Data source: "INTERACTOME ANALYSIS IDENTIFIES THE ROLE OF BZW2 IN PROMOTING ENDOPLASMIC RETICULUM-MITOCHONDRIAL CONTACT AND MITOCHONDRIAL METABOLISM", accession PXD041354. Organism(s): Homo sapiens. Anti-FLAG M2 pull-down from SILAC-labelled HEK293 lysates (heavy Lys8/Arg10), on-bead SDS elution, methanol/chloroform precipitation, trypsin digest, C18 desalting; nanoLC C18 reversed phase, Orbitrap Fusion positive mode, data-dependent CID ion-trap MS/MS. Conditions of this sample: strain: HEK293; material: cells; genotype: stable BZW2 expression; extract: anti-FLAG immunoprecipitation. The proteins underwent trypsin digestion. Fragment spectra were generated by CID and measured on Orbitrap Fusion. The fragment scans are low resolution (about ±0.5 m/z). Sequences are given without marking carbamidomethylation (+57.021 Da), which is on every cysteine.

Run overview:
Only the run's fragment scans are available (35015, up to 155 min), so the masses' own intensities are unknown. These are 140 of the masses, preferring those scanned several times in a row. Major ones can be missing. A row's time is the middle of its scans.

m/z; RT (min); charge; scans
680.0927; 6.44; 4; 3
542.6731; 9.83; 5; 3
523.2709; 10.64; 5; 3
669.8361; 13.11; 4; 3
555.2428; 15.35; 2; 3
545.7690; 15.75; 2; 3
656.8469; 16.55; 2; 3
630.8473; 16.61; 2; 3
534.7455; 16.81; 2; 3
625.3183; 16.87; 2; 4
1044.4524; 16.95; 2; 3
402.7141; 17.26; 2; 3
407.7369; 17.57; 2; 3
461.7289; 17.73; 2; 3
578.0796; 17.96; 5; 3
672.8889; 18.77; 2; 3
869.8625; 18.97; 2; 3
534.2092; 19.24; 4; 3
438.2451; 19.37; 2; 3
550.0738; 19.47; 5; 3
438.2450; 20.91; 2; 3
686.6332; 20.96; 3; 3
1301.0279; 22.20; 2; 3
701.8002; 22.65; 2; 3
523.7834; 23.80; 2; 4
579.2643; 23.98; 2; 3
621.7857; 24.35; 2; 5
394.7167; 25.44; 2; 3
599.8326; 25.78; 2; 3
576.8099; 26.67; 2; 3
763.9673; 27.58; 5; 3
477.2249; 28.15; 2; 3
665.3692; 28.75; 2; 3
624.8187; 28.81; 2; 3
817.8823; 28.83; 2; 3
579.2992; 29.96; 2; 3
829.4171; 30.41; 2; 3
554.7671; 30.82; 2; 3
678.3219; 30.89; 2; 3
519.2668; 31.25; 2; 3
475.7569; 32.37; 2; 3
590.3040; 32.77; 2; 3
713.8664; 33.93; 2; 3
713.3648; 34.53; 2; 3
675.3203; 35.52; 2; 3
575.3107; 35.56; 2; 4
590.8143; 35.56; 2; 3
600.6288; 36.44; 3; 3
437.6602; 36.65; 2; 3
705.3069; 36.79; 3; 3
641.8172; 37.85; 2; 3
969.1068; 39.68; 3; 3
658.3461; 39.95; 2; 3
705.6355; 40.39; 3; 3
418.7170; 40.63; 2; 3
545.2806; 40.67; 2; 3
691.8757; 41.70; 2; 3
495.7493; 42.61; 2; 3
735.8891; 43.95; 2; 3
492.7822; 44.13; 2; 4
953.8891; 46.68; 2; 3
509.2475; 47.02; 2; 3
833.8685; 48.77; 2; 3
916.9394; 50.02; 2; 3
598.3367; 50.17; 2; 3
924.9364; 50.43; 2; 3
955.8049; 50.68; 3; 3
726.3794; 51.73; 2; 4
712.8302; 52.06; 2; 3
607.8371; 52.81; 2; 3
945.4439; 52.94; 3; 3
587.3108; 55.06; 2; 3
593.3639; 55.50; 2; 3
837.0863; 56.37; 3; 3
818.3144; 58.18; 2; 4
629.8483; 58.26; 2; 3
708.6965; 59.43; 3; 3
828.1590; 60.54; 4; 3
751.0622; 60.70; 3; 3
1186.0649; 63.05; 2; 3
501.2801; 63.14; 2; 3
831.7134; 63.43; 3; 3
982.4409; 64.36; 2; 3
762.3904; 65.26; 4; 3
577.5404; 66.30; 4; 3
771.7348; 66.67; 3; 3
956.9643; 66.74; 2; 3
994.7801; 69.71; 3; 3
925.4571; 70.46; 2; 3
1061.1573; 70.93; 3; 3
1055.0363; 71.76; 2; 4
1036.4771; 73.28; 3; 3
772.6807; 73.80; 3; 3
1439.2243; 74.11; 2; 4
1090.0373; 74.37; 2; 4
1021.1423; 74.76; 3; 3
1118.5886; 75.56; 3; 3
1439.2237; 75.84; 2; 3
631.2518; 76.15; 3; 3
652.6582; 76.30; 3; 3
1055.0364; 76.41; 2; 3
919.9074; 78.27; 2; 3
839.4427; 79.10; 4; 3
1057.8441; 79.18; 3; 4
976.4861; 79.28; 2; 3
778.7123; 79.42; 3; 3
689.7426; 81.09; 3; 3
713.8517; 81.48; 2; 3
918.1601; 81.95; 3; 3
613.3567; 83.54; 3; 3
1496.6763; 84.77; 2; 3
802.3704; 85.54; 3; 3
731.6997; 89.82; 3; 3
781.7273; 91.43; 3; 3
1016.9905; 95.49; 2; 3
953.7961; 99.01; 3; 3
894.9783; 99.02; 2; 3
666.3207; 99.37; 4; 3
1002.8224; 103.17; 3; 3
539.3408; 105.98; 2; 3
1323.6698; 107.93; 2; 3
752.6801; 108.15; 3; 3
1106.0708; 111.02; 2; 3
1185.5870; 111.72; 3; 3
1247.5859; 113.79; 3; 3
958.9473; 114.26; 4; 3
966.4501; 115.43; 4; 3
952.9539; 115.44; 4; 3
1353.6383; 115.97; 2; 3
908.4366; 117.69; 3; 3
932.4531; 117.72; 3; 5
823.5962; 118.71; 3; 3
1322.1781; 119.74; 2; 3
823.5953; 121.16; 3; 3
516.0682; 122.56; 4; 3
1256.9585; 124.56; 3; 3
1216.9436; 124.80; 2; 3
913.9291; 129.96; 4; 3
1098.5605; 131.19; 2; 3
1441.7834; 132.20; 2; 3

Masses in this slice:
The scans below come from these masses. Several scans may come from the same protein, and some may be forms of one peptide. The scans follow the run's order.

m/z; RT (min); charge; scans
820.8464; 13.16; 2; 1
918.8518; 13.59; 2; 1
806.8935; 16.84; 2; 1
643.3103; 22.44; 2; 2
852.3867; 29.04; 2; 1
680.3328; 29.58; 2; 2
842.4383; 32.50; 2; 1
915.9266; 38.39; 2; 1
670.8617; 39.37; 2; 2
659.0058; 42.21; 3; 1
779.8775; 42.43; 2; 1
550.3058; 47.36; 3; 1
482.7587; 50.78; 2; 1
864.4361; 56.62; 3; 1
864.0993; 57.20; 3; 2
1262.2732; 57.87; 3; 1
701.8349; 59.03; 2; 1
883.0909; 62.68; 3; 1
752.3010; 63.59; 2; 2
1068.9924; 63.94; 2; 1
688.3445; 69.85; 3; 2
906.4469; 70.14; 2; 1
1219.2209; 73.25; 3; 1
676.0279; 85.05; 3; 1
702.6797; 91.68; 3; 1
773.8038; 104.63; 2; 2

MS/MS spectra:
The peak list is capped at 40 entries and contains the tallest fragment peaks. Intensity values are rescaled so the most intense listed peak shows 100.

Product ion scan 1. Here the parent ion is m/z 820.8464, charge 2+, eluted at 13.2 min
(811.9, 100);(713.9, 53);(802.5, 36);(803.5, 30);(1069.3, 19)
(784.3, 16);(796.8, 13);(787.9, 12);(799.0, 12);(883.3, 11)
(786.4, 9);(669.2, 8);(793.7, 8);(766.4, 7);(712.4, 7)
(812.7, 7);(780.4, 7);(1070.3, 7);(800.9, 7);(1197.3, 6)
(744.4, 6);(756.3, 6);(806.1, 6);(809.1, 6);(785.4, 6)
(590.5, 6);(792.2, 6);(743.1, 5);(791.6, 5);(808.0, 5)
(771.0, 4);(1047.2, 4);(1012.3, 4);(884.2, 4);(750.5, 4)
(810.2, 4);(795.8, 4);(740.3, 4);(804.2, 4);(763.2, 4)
Peak assignments:
811.9 → precursor-H2O++
1069.3 → y9
784.3 → y6
883.3 → y7
669.2 → y5
1070.3 → y9 iso1
756.3 → y13++
785.4 → y6 iso1
1012.3 → y8
884.2 → y7 iso1
740.3 → b7-H2O
Proposed peptide: ENAEQGEVDMESHR[+10.0083]
Confidence: 0.99

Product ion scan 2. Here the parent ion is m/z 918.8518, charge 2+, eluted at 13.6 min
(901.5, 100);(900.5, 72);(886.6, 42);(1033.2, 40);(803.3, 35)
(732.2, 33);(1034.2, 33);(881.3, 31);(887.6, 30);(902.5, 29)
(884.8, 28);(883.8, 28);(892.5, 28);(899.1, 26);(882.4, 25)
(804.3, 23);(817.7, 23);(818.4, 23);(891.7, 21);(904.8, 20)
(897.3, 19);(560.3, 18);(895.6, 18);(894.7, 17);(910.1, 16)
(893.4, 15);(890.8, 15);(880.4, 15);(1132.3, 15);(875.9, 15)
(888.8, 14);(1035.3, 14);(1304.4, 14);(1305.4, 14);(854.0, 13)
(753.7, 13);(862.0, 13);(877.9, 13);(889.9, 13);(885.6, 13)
Peak assignments:
1033.2 → y10
803.3 → y8
732.2 → y7
817.7 → y17++
560.3 → y5
910.1 → precursor-H2O++
1132.3 → y11
1304.4 → y13
1305.4 → y13 iso1
Proposed peptide: MAEGGSGDVDDAGDCSGAR[+10.0083]
Confidence: 0.90

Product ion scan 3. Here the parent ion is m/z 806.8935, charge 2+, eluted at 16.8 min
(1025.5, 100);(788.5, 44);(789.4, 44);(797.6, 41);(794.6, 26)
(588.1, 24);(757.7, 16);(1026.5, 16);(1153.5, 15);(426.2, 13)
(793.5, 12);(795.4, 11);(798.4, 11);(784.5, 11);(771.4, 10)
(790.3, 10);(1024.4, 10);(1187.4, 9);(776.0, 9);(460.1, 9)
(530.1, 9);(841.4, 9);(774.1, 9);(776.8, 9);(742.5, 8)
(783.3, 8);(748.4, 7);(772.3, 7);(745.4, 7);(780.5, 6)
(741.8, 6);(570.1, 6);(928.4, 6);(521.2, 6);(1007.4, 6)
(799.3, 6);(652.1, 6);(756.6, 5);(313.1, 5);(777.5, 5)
Peak assignments:
1025.5 → y10
797.6 → precursor-H2O++
588.1 → b5
1026.5 → y10 iso1
1153.5 → y11
426.2 → y3
784.5 → y7
1187.4 → b12
460.1 → b4
841.4 → y8
570.1 → b5-H2O
928.4 → y9
1007.4 → y10-H2O
Proposed peptide: NSEEQPSGGTTVLQR[+10.0083]
Confidence: 0.99

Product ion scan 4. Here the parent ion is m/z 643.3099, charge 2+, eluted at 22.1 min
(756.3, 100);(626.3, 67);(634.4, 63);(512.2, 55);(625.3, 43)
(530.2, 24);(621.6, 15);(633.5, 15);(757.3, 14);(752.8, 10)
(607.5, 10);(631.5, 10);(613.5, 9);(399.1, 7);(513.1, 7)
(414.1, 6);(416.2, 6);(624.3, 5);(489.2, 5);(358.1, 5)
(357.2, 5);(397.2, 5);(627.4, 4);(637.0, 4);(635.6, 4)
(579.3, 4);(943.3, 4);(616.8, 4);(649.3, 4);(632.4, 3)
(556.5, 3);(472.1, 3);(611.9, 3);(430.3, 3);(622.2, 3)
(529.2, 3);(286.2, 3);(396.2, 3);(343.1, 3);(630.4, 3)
Peak assignments:
756.3 → y7
634.4 → precursor-H2O++
512.2 → b5-H2O
530.2 → b5
757.3 → y7 iso1
399.1 → b4-H2O
943.3 → b9
430.3 → y4
343.1 → y3
Proposed peptide: [+43.0058]-GTQSIPNDSPAR
Confidence: 0.35

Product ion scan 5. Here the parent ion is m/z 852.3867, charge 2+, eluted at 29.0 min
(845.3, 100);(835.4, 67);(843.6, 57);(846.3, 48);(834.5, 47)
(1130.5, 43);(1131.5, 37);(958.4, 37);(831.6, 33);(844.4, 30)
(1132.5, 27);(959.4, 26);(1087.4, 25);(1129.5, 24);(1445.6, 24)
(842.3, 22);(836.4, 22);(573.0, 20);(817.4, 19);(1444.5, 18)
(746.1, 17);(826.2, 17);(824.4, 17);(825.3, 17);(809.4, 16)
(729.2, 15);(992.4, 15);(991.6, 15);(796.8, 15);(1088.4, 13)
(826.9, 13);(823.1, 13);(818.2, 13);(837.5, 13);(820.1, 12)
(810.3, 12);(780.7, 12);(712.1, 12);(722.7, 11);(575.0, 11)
Peak assignments:
845.3 → y7
843.6 → precursor-H2O++
846.3 → y7 iso1
958.4 → y8
959.4 → y8 iso1
1087.4 → y9
842.3 → b7-NH3
1444.5 → y12
746.1 → b6
729.2 → b6-NH3
1088.4 → y9 iso1
722.7 → y12++
Proposed peptide: MQNNEELPTYEEAK[+8.0142]
Confidence: 0.75

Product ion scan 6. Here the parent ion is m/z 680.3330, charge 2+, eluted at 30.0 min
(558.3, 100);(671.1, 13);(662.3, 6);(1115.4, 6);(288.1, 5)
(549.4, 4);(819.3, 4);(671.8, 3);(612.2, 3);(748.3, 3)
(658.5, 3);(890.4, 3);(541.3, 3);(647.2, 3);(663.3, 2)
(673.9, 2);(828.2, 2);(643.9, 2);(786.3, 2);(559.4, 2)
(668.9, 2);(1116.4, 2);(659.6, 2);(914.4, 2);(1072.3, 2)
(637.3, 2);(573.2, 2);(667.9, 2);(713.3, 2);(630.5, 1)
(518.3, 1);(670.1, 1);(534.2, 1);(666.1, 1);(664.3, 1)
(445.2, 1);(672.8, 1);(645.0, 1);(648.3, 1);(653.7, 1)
Peak assignments:
558.3 → y10++
671.1 → precursor-H2O++
1115.4 → y10
288.1 → y2
549.4 → y10-H2O++
819.3 → y7
612.2 → b6
748.3 → y6
890.4 → y8
541.3 → b5
647.2 → y5
1116.4 → y10 iso1
713.3 → b7
648.3 → y5 iso1
Proposed peptide: MLPQAATEDDIR
Confidence: 0.99

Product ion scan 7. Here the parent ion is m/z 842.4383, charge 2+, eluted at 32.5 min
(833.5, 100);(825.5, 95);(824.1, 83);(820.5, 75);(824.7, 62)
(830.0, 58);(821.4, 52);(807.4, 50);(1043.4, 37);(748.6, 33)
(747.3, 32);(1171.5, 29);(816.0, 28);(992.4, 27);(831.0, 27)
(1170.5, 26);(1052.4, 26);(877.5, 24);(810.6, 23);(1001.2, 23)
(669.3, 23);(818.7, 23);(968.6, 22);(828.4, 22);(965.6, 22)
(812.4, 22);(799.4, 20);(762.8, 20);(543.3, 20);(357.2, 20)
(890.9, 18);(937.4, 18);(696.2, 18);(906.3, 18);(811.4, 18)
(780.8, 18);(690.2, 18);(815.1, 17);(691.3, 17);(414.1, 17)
Peak assignments:
833.5 → precursor-H2O++
807.4 → y7
1043.4 → y9
877.5 → b9
357.2 → a4
906.3 → y8
Proposed peptide: GITINAAHVEYSTAAR[+10.0083]
Confidence: 0.45
Runners-up: GPAAGPRSRAAMAQWR as its M+1 isotope (confidence 0.15)

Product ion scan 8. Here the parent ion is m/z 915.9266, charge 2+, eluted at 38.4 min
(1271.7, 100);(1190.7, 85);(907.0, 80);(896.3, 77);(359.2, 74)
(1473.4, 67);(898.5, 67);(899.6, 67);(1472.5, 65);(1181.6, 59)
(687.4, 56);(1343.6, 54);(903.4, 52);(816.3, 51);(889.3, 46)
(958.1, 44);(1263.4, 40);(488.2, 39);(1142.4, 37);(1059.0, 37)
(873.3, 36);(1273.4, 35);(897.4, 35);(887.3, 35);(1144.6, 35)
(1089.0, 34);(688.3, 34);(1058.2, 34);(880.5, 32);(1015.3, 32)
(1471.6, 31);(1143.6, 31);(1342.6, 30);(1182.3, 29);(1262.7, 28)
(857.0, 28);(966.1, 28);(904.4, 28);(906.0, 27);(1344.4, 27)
Peak assignments:
907.0 → precursor-H2O++
359.2 → y3
1473.4 → b15 iso1
1472.5 → b15
687.4 → y7
1343.6 → b14
488.2 → y4
1142.4 → y12
1144.6 → b11
1143.6 → y12 iso1
1344.4 → b14 iso1
Proposed peptide: [+43.0058]-M[+15.9949]DLQAAGAQAQGAAEPSR
Confidence: 0.40

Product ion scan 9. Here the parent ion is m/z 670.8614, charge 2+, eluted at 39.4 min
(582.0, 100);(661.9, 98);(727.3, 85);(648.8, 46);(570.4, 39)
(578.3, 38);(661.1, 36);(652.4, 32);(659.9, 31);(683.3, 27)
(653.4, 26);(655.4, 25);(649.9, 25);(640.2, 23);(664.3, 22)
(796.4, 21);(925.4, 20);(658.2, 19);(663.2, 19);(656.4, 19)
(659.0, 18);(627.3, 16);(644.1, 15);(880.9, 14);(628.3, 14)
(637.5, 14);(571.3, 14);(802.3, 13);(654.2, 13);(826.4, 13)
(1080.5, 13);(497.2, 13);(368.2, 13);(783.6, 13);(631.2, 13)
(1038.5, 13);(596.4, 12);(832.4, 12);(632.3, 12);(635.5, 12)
Peak assignments:
661.9 → precursor-H2O++
727.3 → b8-H2O
683.3 → y6
640.2 → b7-H2O
796.4 → y7
925.4 → y8
658.2 → b7
627.3 → y12++
826.4 → b9-H2O
497.2 → y4
368.2 → y3
1038.5 → y9
596.4 → y5
Proposed peptide: SGSALELSVENVK[+8.0142]
Confidence: 0.99

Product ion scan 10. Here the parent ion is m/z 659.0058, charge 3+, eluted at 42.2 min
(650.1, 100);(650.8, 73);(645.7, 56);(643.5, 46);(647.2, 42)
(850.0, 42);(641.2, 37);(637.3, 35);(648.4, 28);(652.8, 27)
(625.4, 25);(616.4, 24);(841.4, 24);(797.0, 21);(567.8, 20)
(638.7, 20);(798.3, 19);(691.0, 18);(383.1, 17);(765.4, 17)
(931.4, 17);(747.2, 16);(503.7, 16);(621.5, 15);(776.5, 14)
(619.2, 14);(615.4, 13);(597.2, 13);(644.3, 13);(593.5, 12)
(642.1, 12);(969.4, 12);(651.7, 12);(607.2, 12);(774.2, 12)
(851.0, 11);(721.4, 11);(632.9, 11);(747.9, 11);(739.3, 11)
Peak assignments:
850.0 → y14++
652.8 → y11++
625.4 → b10++
841.4 → y7
797.0 → b13++
567.8 → b9++
691.0 → b11++
383.1 → y3
931.4 → y15++
747.2 → b12++
503.7 → b8++
621.5 → y15+++
969.4 → y8
721.4 → y12++
Proposed peptide: LYEQHHVVQDMLVPMK[+8.0142]
Confidence: 0.99

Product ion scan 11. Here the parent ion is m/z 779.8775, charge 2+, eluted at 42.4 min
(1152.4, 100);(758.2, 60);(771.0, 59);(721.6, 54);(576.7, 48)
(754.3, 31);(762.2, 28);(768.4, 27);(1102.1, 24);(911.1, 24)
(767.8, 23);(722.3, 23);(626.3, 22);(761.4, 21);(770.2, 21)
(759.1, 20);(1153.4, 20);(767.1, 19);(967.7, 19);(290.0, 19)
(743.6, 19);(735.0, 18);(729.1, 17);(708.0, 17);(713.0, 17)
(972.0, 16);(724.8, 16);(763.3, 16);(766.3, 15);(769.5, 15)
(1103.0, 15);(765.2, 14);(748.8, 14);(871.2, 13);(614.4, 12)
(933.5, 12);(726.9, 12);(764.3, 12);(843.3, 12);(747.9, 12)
Peak assignments:
1152.4 → y11
771.0 → precursor-H2O++
576.7 → y11++
626.3 → y12++
1153.4 → y11 iso1
290.0 → b2-H2O
708.0 → y13++
871.2 → y8
614.4 → y6
Proposed peptide: [+43.0058]-TYVPALEQSADGHK
Confidence: 0.35

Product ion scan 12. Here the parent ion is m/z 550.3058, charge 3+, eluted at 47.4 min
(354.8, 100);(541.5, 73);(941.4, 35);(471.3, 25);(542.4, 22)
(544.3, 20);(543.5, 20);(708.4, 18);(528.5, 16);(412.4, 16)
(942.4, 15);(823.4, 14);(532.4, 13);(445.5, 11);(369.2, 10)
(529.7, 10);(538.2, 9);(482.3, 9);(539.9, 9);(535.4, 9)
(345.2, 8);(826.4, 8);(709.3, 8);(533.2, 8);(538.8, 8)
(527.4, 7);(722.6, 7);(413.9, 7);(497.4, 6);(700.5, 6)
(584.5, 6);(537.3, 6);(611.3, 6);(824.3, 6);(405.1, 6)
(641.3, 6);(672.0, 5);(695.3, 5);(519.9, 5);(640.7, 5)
Peak assignments:
354.8 → y6++
941.4 → b8
471.3 → b8++
544.3 → precursor-H2O+++
708.4 → y6
412.4 → y7++
942.4 → b8 iso1
823.4 → y7
369.2 → y3
482.3 → y4
826.4 → b7
413.9 → b7++
700.5 → y12++
584.5 → b10++
611.3 → y5
824.3 → y7 iso1
519.9 → b9++
Proposed peptide: IK[+8.0142]FDQSVDPEIIAR[+10.0083]
Confidence: 0.99

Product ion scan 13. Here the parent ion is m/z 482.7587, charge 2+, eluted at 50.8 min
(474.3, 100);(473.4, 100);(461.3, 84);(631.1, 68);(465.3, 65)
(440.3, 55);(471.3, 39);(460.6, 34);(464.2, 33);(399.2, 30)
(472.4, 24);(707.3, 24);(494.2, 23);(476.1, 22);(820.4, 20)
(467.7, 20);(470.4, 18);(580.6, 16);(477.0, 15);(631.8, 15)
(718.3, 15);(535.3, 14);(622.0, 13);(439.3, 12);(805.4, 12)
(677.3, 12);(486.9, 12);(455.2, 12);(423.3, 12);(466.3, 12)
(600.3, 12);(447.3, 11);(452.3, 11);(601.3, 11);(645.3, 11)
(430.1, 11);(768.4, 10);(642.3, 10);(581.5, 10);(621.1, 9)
Peak assignments:
473.4 → precursor-H2O++
471.3 → b4
707.3 → y6
494.2 → y4
820.4 → y7
600.3 → b5
Proposed peptide: [+43.0058]-TINVEFAK
Confidence: 0.90

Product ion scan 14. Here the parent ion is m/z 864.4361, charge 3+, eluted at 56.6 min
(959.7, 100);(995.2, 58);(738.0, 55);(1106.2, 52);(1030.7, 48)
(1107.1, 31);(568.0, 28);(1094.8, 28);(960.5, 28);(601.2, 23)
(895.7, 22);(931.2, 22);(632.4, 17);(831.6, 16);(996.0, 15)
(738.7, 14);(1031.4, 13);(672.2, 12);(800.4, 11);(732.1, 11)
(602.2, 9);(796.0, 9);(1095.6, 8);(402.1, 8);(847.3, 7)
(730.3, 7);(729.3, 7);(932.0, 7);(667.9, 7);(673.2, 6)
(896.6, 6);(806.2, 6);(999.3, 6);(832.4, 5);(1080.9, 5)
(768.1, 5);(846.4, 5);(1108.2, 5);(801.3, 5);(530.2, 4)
Peak assignments:
959.7 → y20++
995.2 → y21++
1030.7 → y22++
568.0 → y11++
1094.8 → y23++
895.7 → y18++
931.2 → y19++
632.4 → y12++
831.6 → y17++
732.1 → y15++
796.0 → y16++
730.3 → y23+++
729.3 → b15++
667.9 → y13++
806.2 → y25+++
768.1 → y24+++
Proposed peptide: [+28.0313]-M[+15.9949]DLQAAGAQAQGAAEPSRGPPLPSAR
Confidence: 0.40

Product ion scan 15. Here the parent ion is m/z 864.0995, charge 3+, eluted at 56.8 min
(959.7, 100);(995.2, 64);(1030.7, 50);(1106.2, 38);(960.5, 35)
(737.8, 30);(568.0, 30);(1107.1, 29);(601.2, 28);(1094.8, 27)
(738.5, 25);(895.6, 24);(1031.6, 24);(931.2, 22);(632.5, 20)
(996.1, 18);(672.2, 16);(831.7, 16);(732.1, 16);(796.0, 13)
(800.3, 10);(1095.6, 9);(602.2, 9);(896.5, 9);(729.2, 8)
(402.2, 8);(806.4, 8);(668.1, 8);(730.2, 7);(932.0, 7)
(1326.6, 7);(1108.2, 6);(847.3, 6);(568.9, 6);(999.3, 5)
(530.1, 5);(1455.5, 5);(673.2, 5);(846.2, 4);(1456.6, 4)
Peak assignments:
959.7 → y20++
995.2 → y21++
1030.7 → y22++
568.0 → y11++
1094.8 → y23++
895.6 → y18++
931.2 → y19++
632.5 → y12++
831.7 → y17++
732.1 → y15++
796.0 → y16++
729.2 → b15++
806.4 → y25+++
668.1 → y13++
Proposed peptide: [+43.0058]-MDLQAAGAQAQGAAEPSRGPPLPSAR
Confidence: 0.85

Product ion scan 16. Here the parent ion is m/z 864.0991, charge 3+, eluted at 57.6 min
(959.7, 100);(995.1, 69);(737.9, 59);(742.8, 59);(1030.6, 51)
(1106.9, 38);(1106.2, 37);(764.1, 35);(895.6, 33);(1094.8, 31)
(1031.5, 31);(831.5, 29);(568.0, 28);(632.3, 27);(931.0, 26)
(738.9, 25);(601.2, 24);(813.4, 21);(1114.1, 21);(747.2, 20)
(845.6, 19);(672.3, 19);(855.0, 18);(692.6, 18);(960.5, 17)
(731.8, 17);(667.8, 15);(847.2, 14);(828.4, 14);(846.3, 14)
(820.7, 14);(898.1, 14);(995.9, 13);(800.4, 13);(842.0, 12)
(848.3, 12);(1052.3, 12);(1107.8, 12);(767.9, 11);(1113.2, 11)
Peak assignments:
959.7 → y20++
995.1 → y21++
1030.6 → y22++
895.6 → y18++
1094.8 → y23++
831.5 → y17++
568.0 → y11++
632.3 → y12++
931.0 → y19++
731.8 → y15++
667.8 → y13++
Proposed peptide: [+43.0058]-MDLQAAGAQAQGAAEPSRGPPLPSAR
Confidence: 0.30

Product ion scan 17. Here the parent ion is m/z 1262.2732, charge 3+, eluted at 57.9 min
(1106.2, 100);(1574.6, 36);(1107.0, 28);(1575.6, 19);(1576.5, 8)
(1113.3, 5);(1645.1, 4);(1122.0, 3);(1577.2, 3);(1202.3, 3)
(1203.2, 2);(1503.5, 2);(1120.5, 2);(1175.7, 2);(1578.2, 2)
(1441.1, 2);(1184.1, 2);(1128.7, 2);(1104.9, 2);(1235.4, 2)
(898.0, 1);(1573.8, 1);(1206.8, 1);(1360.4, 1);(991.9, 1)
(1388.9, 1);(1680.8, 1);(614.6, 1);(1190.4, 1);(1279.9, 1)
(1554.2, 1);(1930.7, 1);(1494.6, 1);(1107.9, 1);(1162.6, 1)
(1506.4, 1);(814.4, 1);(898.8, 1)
Peak assignments:
1106.2 → b24-H2O++
1645.1 → y32++
1503.5 → b31-H2O++
Proposed peptide: AQPGAAPGIYQQSAEASSSQGTAANSQSYTIM[+15.9949]SPAVLK as its M+1 isotope
Confidence: 0.25
Runners-up: AQPGAAPGIYQQ[+0.9840]SAEASSSQGTAANSQSYTIM[+15.9949]SPAVLK (confidence 0.10); AQPGAAPGIYQ[+0.9840]QSAEASSSQGTAANSQSYTIM[+15.9949]SPAVLK (confidence 0.10); AQPGAAPGIYQQSAEASSSQ[+0.9840]GTAANSQSYTIM[+15.9949]SPAVLK (confidence 0.05)

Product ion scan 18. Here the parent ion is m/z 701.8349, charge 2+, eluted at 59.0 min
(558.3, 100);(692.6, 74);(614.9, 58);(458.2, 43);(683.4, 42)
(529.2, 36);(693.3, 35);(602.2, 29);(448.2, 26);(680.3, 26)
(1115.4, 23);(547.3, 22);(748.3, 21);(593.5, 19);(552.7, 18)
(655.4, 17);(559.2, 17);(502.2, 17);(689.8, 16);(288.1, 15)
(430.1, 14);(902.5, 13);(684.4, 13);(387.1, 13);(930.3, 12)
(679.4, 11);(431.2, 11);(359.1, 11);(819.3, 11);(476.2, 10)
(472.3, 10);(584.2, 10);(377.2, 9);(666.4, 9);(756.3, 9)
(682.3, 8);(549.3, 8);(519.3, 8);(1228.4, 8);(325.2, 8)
Relative to scan 6, this peptide measures about 43.00 Da heavier. The peaks in common include that scan's y6, y7 and y10++. Moved by the same mass: that scan's b5 to 584.2, b7 to 756.3.
Peak assignments:
558.3 → y10++
692.6 → precursor-H2O++
614.9 → y11++
1115.4 → y10 or b10
748.3 → y6
288.1 → b2 or y2
819.3 → y7
584.2 → b5
756.3 → b7
549.3 → y10-H2O++
1228.4 → b11
Proposed peptide: [+43.0058]-MLPQAATEDDIR
Confidence: 0.85

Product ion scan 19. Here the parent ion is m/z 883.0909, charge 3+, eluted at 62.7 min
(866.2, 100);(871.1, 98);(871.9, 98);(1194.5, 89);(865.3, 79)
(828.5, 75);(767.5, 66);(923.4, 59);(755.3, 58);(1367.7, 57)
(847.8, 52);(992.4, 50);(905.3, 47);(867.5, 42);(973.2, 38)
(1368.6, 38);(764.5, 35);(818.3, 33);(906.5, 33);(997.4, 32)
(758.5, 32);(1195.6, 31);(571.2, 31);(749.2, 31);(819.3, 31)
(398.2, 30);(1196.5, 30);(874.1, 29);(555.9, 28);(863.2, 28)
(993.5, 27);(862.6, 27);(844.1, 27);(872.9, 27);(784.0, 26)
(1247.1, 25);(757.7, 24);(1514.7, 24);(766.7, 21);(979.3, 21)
Peak assignments:
1194.5 → b11-H2O
828.5 → b16++
923.4 → y18++
992.4 → y9
905.3 → y8
973.2 → b19++
764.5 → b14++
818.3 → y7
906.5 → y8 iso1
997.4 → y19++
1195.6 → b11-H2O iso1
555.9 → y5
993.5 → y9 iso1
844.1 → y16++ or y24-H2O+++
784.0 → b15-H2O++
1247.1 → b24++
Proposed peptide: VAEELIFGTDHITTGASSDFDNATK[+8.0142]
Confidence: 0.90

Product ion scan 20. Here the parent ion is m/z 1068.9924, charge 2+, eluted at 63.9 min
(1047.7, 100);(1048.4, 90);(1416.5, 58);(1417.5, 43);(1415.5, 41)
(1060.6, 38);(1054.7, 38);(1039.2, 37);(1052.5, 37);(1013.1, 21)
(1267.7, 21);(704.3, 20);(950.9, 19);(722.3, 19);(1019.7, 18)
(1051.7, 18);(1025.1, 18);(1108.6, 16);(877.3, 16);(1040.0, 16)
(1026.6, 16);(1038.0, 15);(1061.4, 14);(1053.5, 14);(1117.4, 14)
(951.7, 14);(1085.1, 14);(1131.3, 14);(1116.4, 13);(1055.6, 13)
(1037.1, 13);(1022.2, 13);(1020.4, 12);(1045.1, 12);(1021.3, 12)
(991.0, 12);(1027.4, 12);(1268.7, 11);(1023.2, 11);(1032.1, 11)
Peak assignments:
1416.5 → b12
1417.5 → b12 iso1
1415.5 → y12
704.3 → b6-H2O or y6-NH3
722.3 → b6
1116.4 → y9
Proposed peptide: [+43.0058]-NLNHSLPSDFTFQNMNSK
Confidence: 0.35

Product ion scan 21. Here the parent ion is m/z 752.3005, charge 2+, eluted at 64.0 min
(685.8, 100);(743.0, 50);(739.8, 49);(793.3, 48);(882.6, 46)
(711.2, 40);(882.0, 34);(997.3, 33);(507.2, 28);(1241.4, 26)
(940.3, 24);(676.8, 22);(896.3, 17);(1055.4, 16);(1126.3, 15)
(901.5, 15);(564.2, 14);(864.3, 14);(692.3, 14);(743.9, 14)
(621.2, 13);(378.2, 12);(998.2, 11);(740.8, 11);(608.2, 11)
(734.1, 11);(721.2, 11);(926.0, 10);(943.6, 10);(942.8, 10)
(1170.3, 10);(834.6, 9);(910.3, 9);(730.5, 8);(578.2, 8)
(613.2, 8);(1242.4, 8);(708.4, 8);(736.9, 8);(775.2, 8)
Peak assignments:
743.0 → precursor-H2O++
793.3 → b7
711.2 → y6
997.3 → y9
507.2 → b4
1241.4 → b11
940.3 → b8
896.3 → y8
1055.4 → b9
1126.3 → y10
564.2 → y5
378.2 → b3
998.2 → y9 iso1
608.2 → b5
1170.3 → b10
1242.4 → b11 iso1
775.2 → b7-H2O
Proposed peptide: MVFETGQFDDAED
Confidence: 0.99

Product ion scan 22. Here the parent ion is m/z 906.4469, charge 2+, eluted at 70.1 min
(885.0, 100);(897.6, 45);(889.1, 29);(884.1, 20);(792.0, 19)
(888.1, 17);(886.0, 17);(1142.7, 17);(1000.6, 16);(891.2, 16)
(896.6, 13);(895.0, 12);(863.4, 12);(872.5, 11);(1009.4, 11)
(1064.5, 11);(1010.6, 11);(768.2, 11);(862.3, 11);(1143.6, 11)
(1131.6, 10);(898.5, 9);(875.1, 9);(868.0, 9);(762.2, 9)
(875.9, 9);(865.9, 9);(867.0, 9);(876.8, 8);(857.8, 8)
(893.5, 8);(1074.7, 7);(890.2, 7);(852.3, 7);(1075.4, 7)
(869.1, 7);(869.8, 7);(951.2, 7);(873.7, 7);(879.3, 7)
Peak assignments:
897.6 → precursor-H2O++
792.0 → y14++
872.5 → y8
1009.4 → b8-H2O or y9
873.7 → y8 iso1
Proposed peptide: [+43.0058]-WMEANQHSLNILGQK
Confidence: 0.40

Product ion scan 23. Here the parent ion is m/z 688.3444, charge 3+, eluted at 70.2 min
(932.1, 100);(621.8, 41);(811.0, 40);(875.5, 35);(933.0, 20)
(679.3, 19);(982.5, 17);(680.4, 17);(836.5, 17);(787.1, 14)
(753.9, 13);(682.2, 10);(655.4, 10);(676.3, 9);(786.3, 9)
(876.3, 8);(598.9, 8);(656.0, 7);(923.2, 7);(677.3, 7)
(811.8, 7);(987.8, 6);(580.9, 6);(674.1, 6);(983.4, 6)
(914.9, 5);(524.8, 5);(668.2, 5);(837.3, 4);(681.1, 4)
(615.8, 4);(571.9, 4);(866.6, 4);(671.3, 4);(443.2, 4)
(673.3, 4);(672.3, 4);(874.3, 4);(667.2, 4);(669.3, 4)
Peak assignments:
932.1 → y15++
621.8 → y15+++
811.0 → y13++
875.5 → y14++
982.5 → y16++
753.9 → y12++
655.4 → y16+++
676.3 → a6
598.9 → y10++
443.2 → b4
Proposed peptide: VTLENFYSNLIAQHEER
Confidence: 0.90

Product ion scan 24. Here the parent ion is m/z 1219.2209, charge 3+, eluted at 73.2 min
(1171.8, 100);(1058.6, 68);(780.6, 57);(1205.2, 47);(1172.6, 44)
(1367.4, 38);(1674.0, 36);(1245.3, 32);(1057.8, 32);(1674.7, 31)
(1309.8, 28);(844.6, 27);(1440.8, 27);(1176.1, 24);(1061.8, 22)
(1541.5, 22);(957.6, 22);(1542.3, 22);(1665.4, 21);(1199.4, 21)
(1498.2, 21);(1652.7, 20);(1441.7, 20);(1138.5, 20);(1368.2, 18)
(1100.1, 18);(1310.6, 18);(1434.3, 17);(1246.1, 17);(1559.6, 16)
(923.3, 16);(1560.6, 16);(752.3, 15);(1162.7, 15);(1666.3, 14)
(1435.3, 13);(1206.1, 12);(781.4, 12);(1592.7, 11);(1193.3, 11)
Peak assignments:
1171.8 → y21++
1058.6 → y19++
780.6 → y14++
1367.4 → y24++
1674.0 → b30++
1245.3 → y22++
1309.8 → y23++
844.6 → y15++
1440.8 → y25++
1176.1 → y31+++
1061.8 → y28+++
1541.5 → y27++
957.6 → y17++
1138.5 → y30+++
1100.1 → y29+++
1559.6 → y14
923.3 → b8
1560.6 → y14 iso1
752.3 → y6
1162.7 → y21-H2O++
Proposed peptide: [+43.0058]-SIDDTSNFDEFPESDILKPTVATSNHPETDYK
Confidence: 0.35

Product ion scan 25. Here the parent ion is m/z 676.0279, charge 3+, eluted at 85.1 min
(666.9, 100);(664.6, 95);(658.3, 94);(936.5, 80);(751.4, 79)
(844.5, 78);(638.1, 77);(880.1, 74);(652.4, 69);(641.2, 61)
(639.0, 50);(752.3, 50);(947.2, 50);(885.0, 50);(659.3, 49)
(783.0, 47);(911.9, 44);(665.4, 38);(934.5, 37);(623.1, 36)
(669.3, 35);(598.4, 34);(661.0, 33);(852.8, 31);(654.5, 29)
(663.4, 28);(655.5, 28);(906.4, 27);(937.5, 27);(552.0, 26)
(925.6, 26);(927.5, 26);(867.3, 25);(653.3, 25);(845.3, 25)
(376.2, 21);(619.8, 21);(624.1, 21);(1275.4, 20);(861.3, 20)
Peak assignments:
936.5 → b19++
751.4 → y7
844.5 → b17++
638.1 → b13++
880.1 → b18++
652.4 → y6
752.3 → y7 iso1
885.0 → y17++
783.0 → y15++
934.5 → y18++
925.6 → y18-H2O++
927.5 → b19-H2O++
653.3 → y6 iso1
376.2 → y7++
1275.4 → b13
Proposed peptide: GTVGFSGAELENLVNQAALK[+8.0142]
Confidence: 0.90

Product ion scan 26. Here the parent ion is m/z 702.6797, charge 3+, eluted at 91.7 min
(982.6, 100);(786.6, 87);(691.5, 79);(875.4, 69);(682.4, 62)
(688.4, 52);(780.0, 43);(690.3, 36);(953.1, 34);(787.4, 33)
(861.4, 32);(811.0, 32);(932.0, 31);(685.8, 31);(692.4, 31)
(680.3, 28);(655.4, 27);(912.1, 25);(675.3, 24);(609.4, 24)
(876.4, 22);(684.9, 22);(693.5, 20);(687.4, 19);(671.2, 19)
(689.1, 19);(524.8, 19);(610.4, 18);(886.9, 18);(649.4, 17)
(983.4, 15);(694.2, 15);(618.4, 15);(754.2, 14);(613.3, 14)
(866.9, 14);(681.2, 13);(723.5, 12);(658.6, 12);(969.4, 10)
Peak assignments:
982.6 → y16++
875.4 → y14++
811.0 → y13++
932.0 → y15++
680.3 → y11++ or y5-H2O
754.2 → y12++
Proposed peptide: [+43.0058]-VTLENFYSNLIAQHEER
Confidence: 0.30

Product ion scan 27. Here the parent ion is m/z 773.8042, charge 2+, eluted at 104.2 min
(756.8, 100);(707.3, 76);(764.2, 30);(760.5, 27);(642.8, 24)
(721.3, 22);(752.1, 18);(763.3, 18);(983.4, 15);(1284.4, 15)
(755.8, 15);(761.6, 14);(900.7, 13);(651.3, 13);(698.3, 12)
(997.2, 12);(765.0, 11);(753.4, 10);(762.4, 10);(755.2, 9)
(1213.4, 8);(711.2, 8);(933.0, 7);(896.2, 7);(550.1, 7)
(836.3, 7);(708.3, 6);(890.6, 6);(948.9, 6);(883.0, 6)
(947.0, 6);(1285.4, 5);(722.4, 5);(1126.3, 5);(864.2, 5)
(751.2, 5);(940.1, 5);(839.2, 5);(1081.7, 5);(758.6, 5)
Relative to scan 21, this peptide measures about 43.01 Da heavier. Recurring here: scan 21's y6, y8, y9 and y10. Shifted by that mass: scan 21's b4 to 550.1, b5 to 651.3, b7 to 836.3, b8 to 983.4, b10 to 1213.4.
Peak assignments:
983.4 → b8
1284.4 → b11
651.3 → b5
997.2 → y9
1213.4 → b10
711.2 → y6
896.2 → y8
550.1 → b4
836.3 → b7
708.3 → b6
1285.4 → b11 iso1
1126.3 → y10
839.2 → y7
Proposed peptide: [+43.0058]-MVFETGQFDDAED
Confidence: 0.85

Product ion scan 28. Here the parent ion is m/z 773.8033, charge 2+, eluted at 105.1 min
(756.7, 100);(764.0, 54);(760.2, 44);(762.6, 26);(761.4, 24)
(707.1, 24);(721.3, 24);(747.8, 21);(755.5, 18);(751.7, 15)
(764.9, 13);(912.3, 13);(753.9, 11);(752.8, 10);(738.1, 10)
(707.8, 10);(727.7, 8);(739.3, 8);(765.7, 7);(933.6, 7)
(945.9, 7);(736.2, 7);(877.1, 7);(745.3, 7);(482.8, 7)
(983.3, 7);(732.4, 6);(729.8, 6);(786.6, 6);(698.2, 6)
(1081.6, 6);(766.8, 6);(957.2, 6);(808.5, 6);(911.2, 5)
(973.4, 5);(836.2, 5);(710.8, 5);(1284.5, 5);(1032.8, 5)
Peak assignments:
983.3 → b8
1081.6 → b9-NH3
836.2 → b7
1284.5 → b11
Proposed peptide: [+43.0058]-MVFETGQFDDAED
Confidence: 0.35

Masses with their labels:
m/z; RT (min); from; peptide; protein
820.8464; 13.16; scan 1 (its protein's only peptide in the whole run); ENAEQGEVDMESHR[+10.0083]; CD99 (rests on one peptide)
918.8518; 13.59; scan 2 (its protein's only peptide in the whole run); MAEGGSGDVDDAGDCSGAR[+10.0083]; ARMCX3 (rests on one peptide)
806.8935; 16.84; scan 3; NSEEQPSGGTTVLQR[+10.0083]; AMOT
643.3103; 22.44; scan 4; [+43.0058]-GTQSIPNDSPAR (only a guess); COPRS, if the peptide is right
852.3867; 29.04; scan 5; MQNNEELPTYEEAK[+8.0142] (uncertain); AMOT, if the peptide is right
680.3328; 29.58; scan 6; MLPQAATEDDIR; RBM10
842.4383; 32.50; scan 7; GITINAAHVEYSTAAR[+10.0083] (only a guess); TUFM, if the peptide is right
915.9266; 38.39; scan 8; [+43.0058]-M[+15.9949]DLQAAGAQAQGAAEPSR (only a guess); COPRS, if the peptide is right
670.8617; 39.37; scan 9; SGSALELSVENVK[+8.0142]; PPM1B
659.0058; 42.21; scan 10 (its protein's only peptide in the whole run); LYEQHHVVQDMLVPMK[+8.0142]; DHCR24 (rests on one peptide)
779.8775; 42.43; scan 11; [+43.0058]-TYVPALEQSADGHK (only a guess); RBM10, if the peptide is right
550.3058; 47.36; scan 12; IK[+8.0142]FDQSVDPEIIAR[+10.0083]; YME1L1
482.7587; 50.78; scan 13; [+43.0058]-TINVEFAK; RBM10
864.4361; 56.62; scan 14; [+28.0313]-M[+15.9949]DLQAAGAQAQGAAEPSRGPPLPSAR (only a guess); COPRS, if the peptide is right
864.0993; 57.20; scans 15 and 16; [+43.0058]-MDLQAAGAQAQGAAEPSRGPPLPSAR; COPRS
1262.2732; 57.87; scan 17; AQPGAAPGIYQQSAEASSSQGTAANSQSYTIM[+15.9949]SPAVLK as its M+1 isotope (only a guess); RBM10, if the peptide is right
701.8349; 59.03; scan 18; [+43.0058]-MLPQAATEDDIR; RBM10
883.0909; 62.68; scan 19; VAEELIFGTDHITTGASSDFDNATK[+8.0142]; YME1L1
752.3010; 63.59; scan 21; MVFETGQFDDAED; COPRS
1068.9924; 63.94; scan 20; [+43.0058]-NLNHSLPSDFTFQNMNSK (only a guess); STK38, if the peptide is right
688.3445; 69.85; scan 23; VTLENFYSNLIAQHEER; STK38
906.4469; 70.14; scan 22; [+43.0058]-WMEANQHSLNILGQK (only a guess); RBM10, if the peptide is right
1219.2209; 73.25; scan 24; [+43.0058]-SIDDTSNFDEFPESDILKPTVATSNHPETDYK (only a guess); STK38, if the peptide is right
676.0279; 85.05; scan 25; GTVGFSGAELENLVNQAALK[+8.0142]; YME1L1
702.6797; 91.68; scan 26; [+43.0058]-VTLENFYSNLIAQHEER (only a guess); STK38, if the peptide is right
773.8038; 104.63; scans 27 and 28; [+43.0058]-MVFETGQFDDAED; COPRS

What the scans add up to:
- Scans 6, 13 and 18: 2 peptides of RNA-binding protein 10 (RBM10, P98175). These scans cover residues 135-146 and 376-383 of its 930 residues. Scans 11, 17 and 22 may belong here too.
- Scans 12, 19 and 25: 3 peptides of ATP-dependent zinc metalloprotease YME1L1 (YME1L1, Q96TA2). These scans cover residues 523-556 and 659-683 of its 773 residues.
- Scans 15, 21 and 27: 2 peptides of Coordinator of PRMT5 and differentiation stimulator (COPRS, Q9NQ92). These scans cover residues 1-26 and 172-184 of its 184 residues. Scans 4, 8, 14, 16 and 28 may belong here too.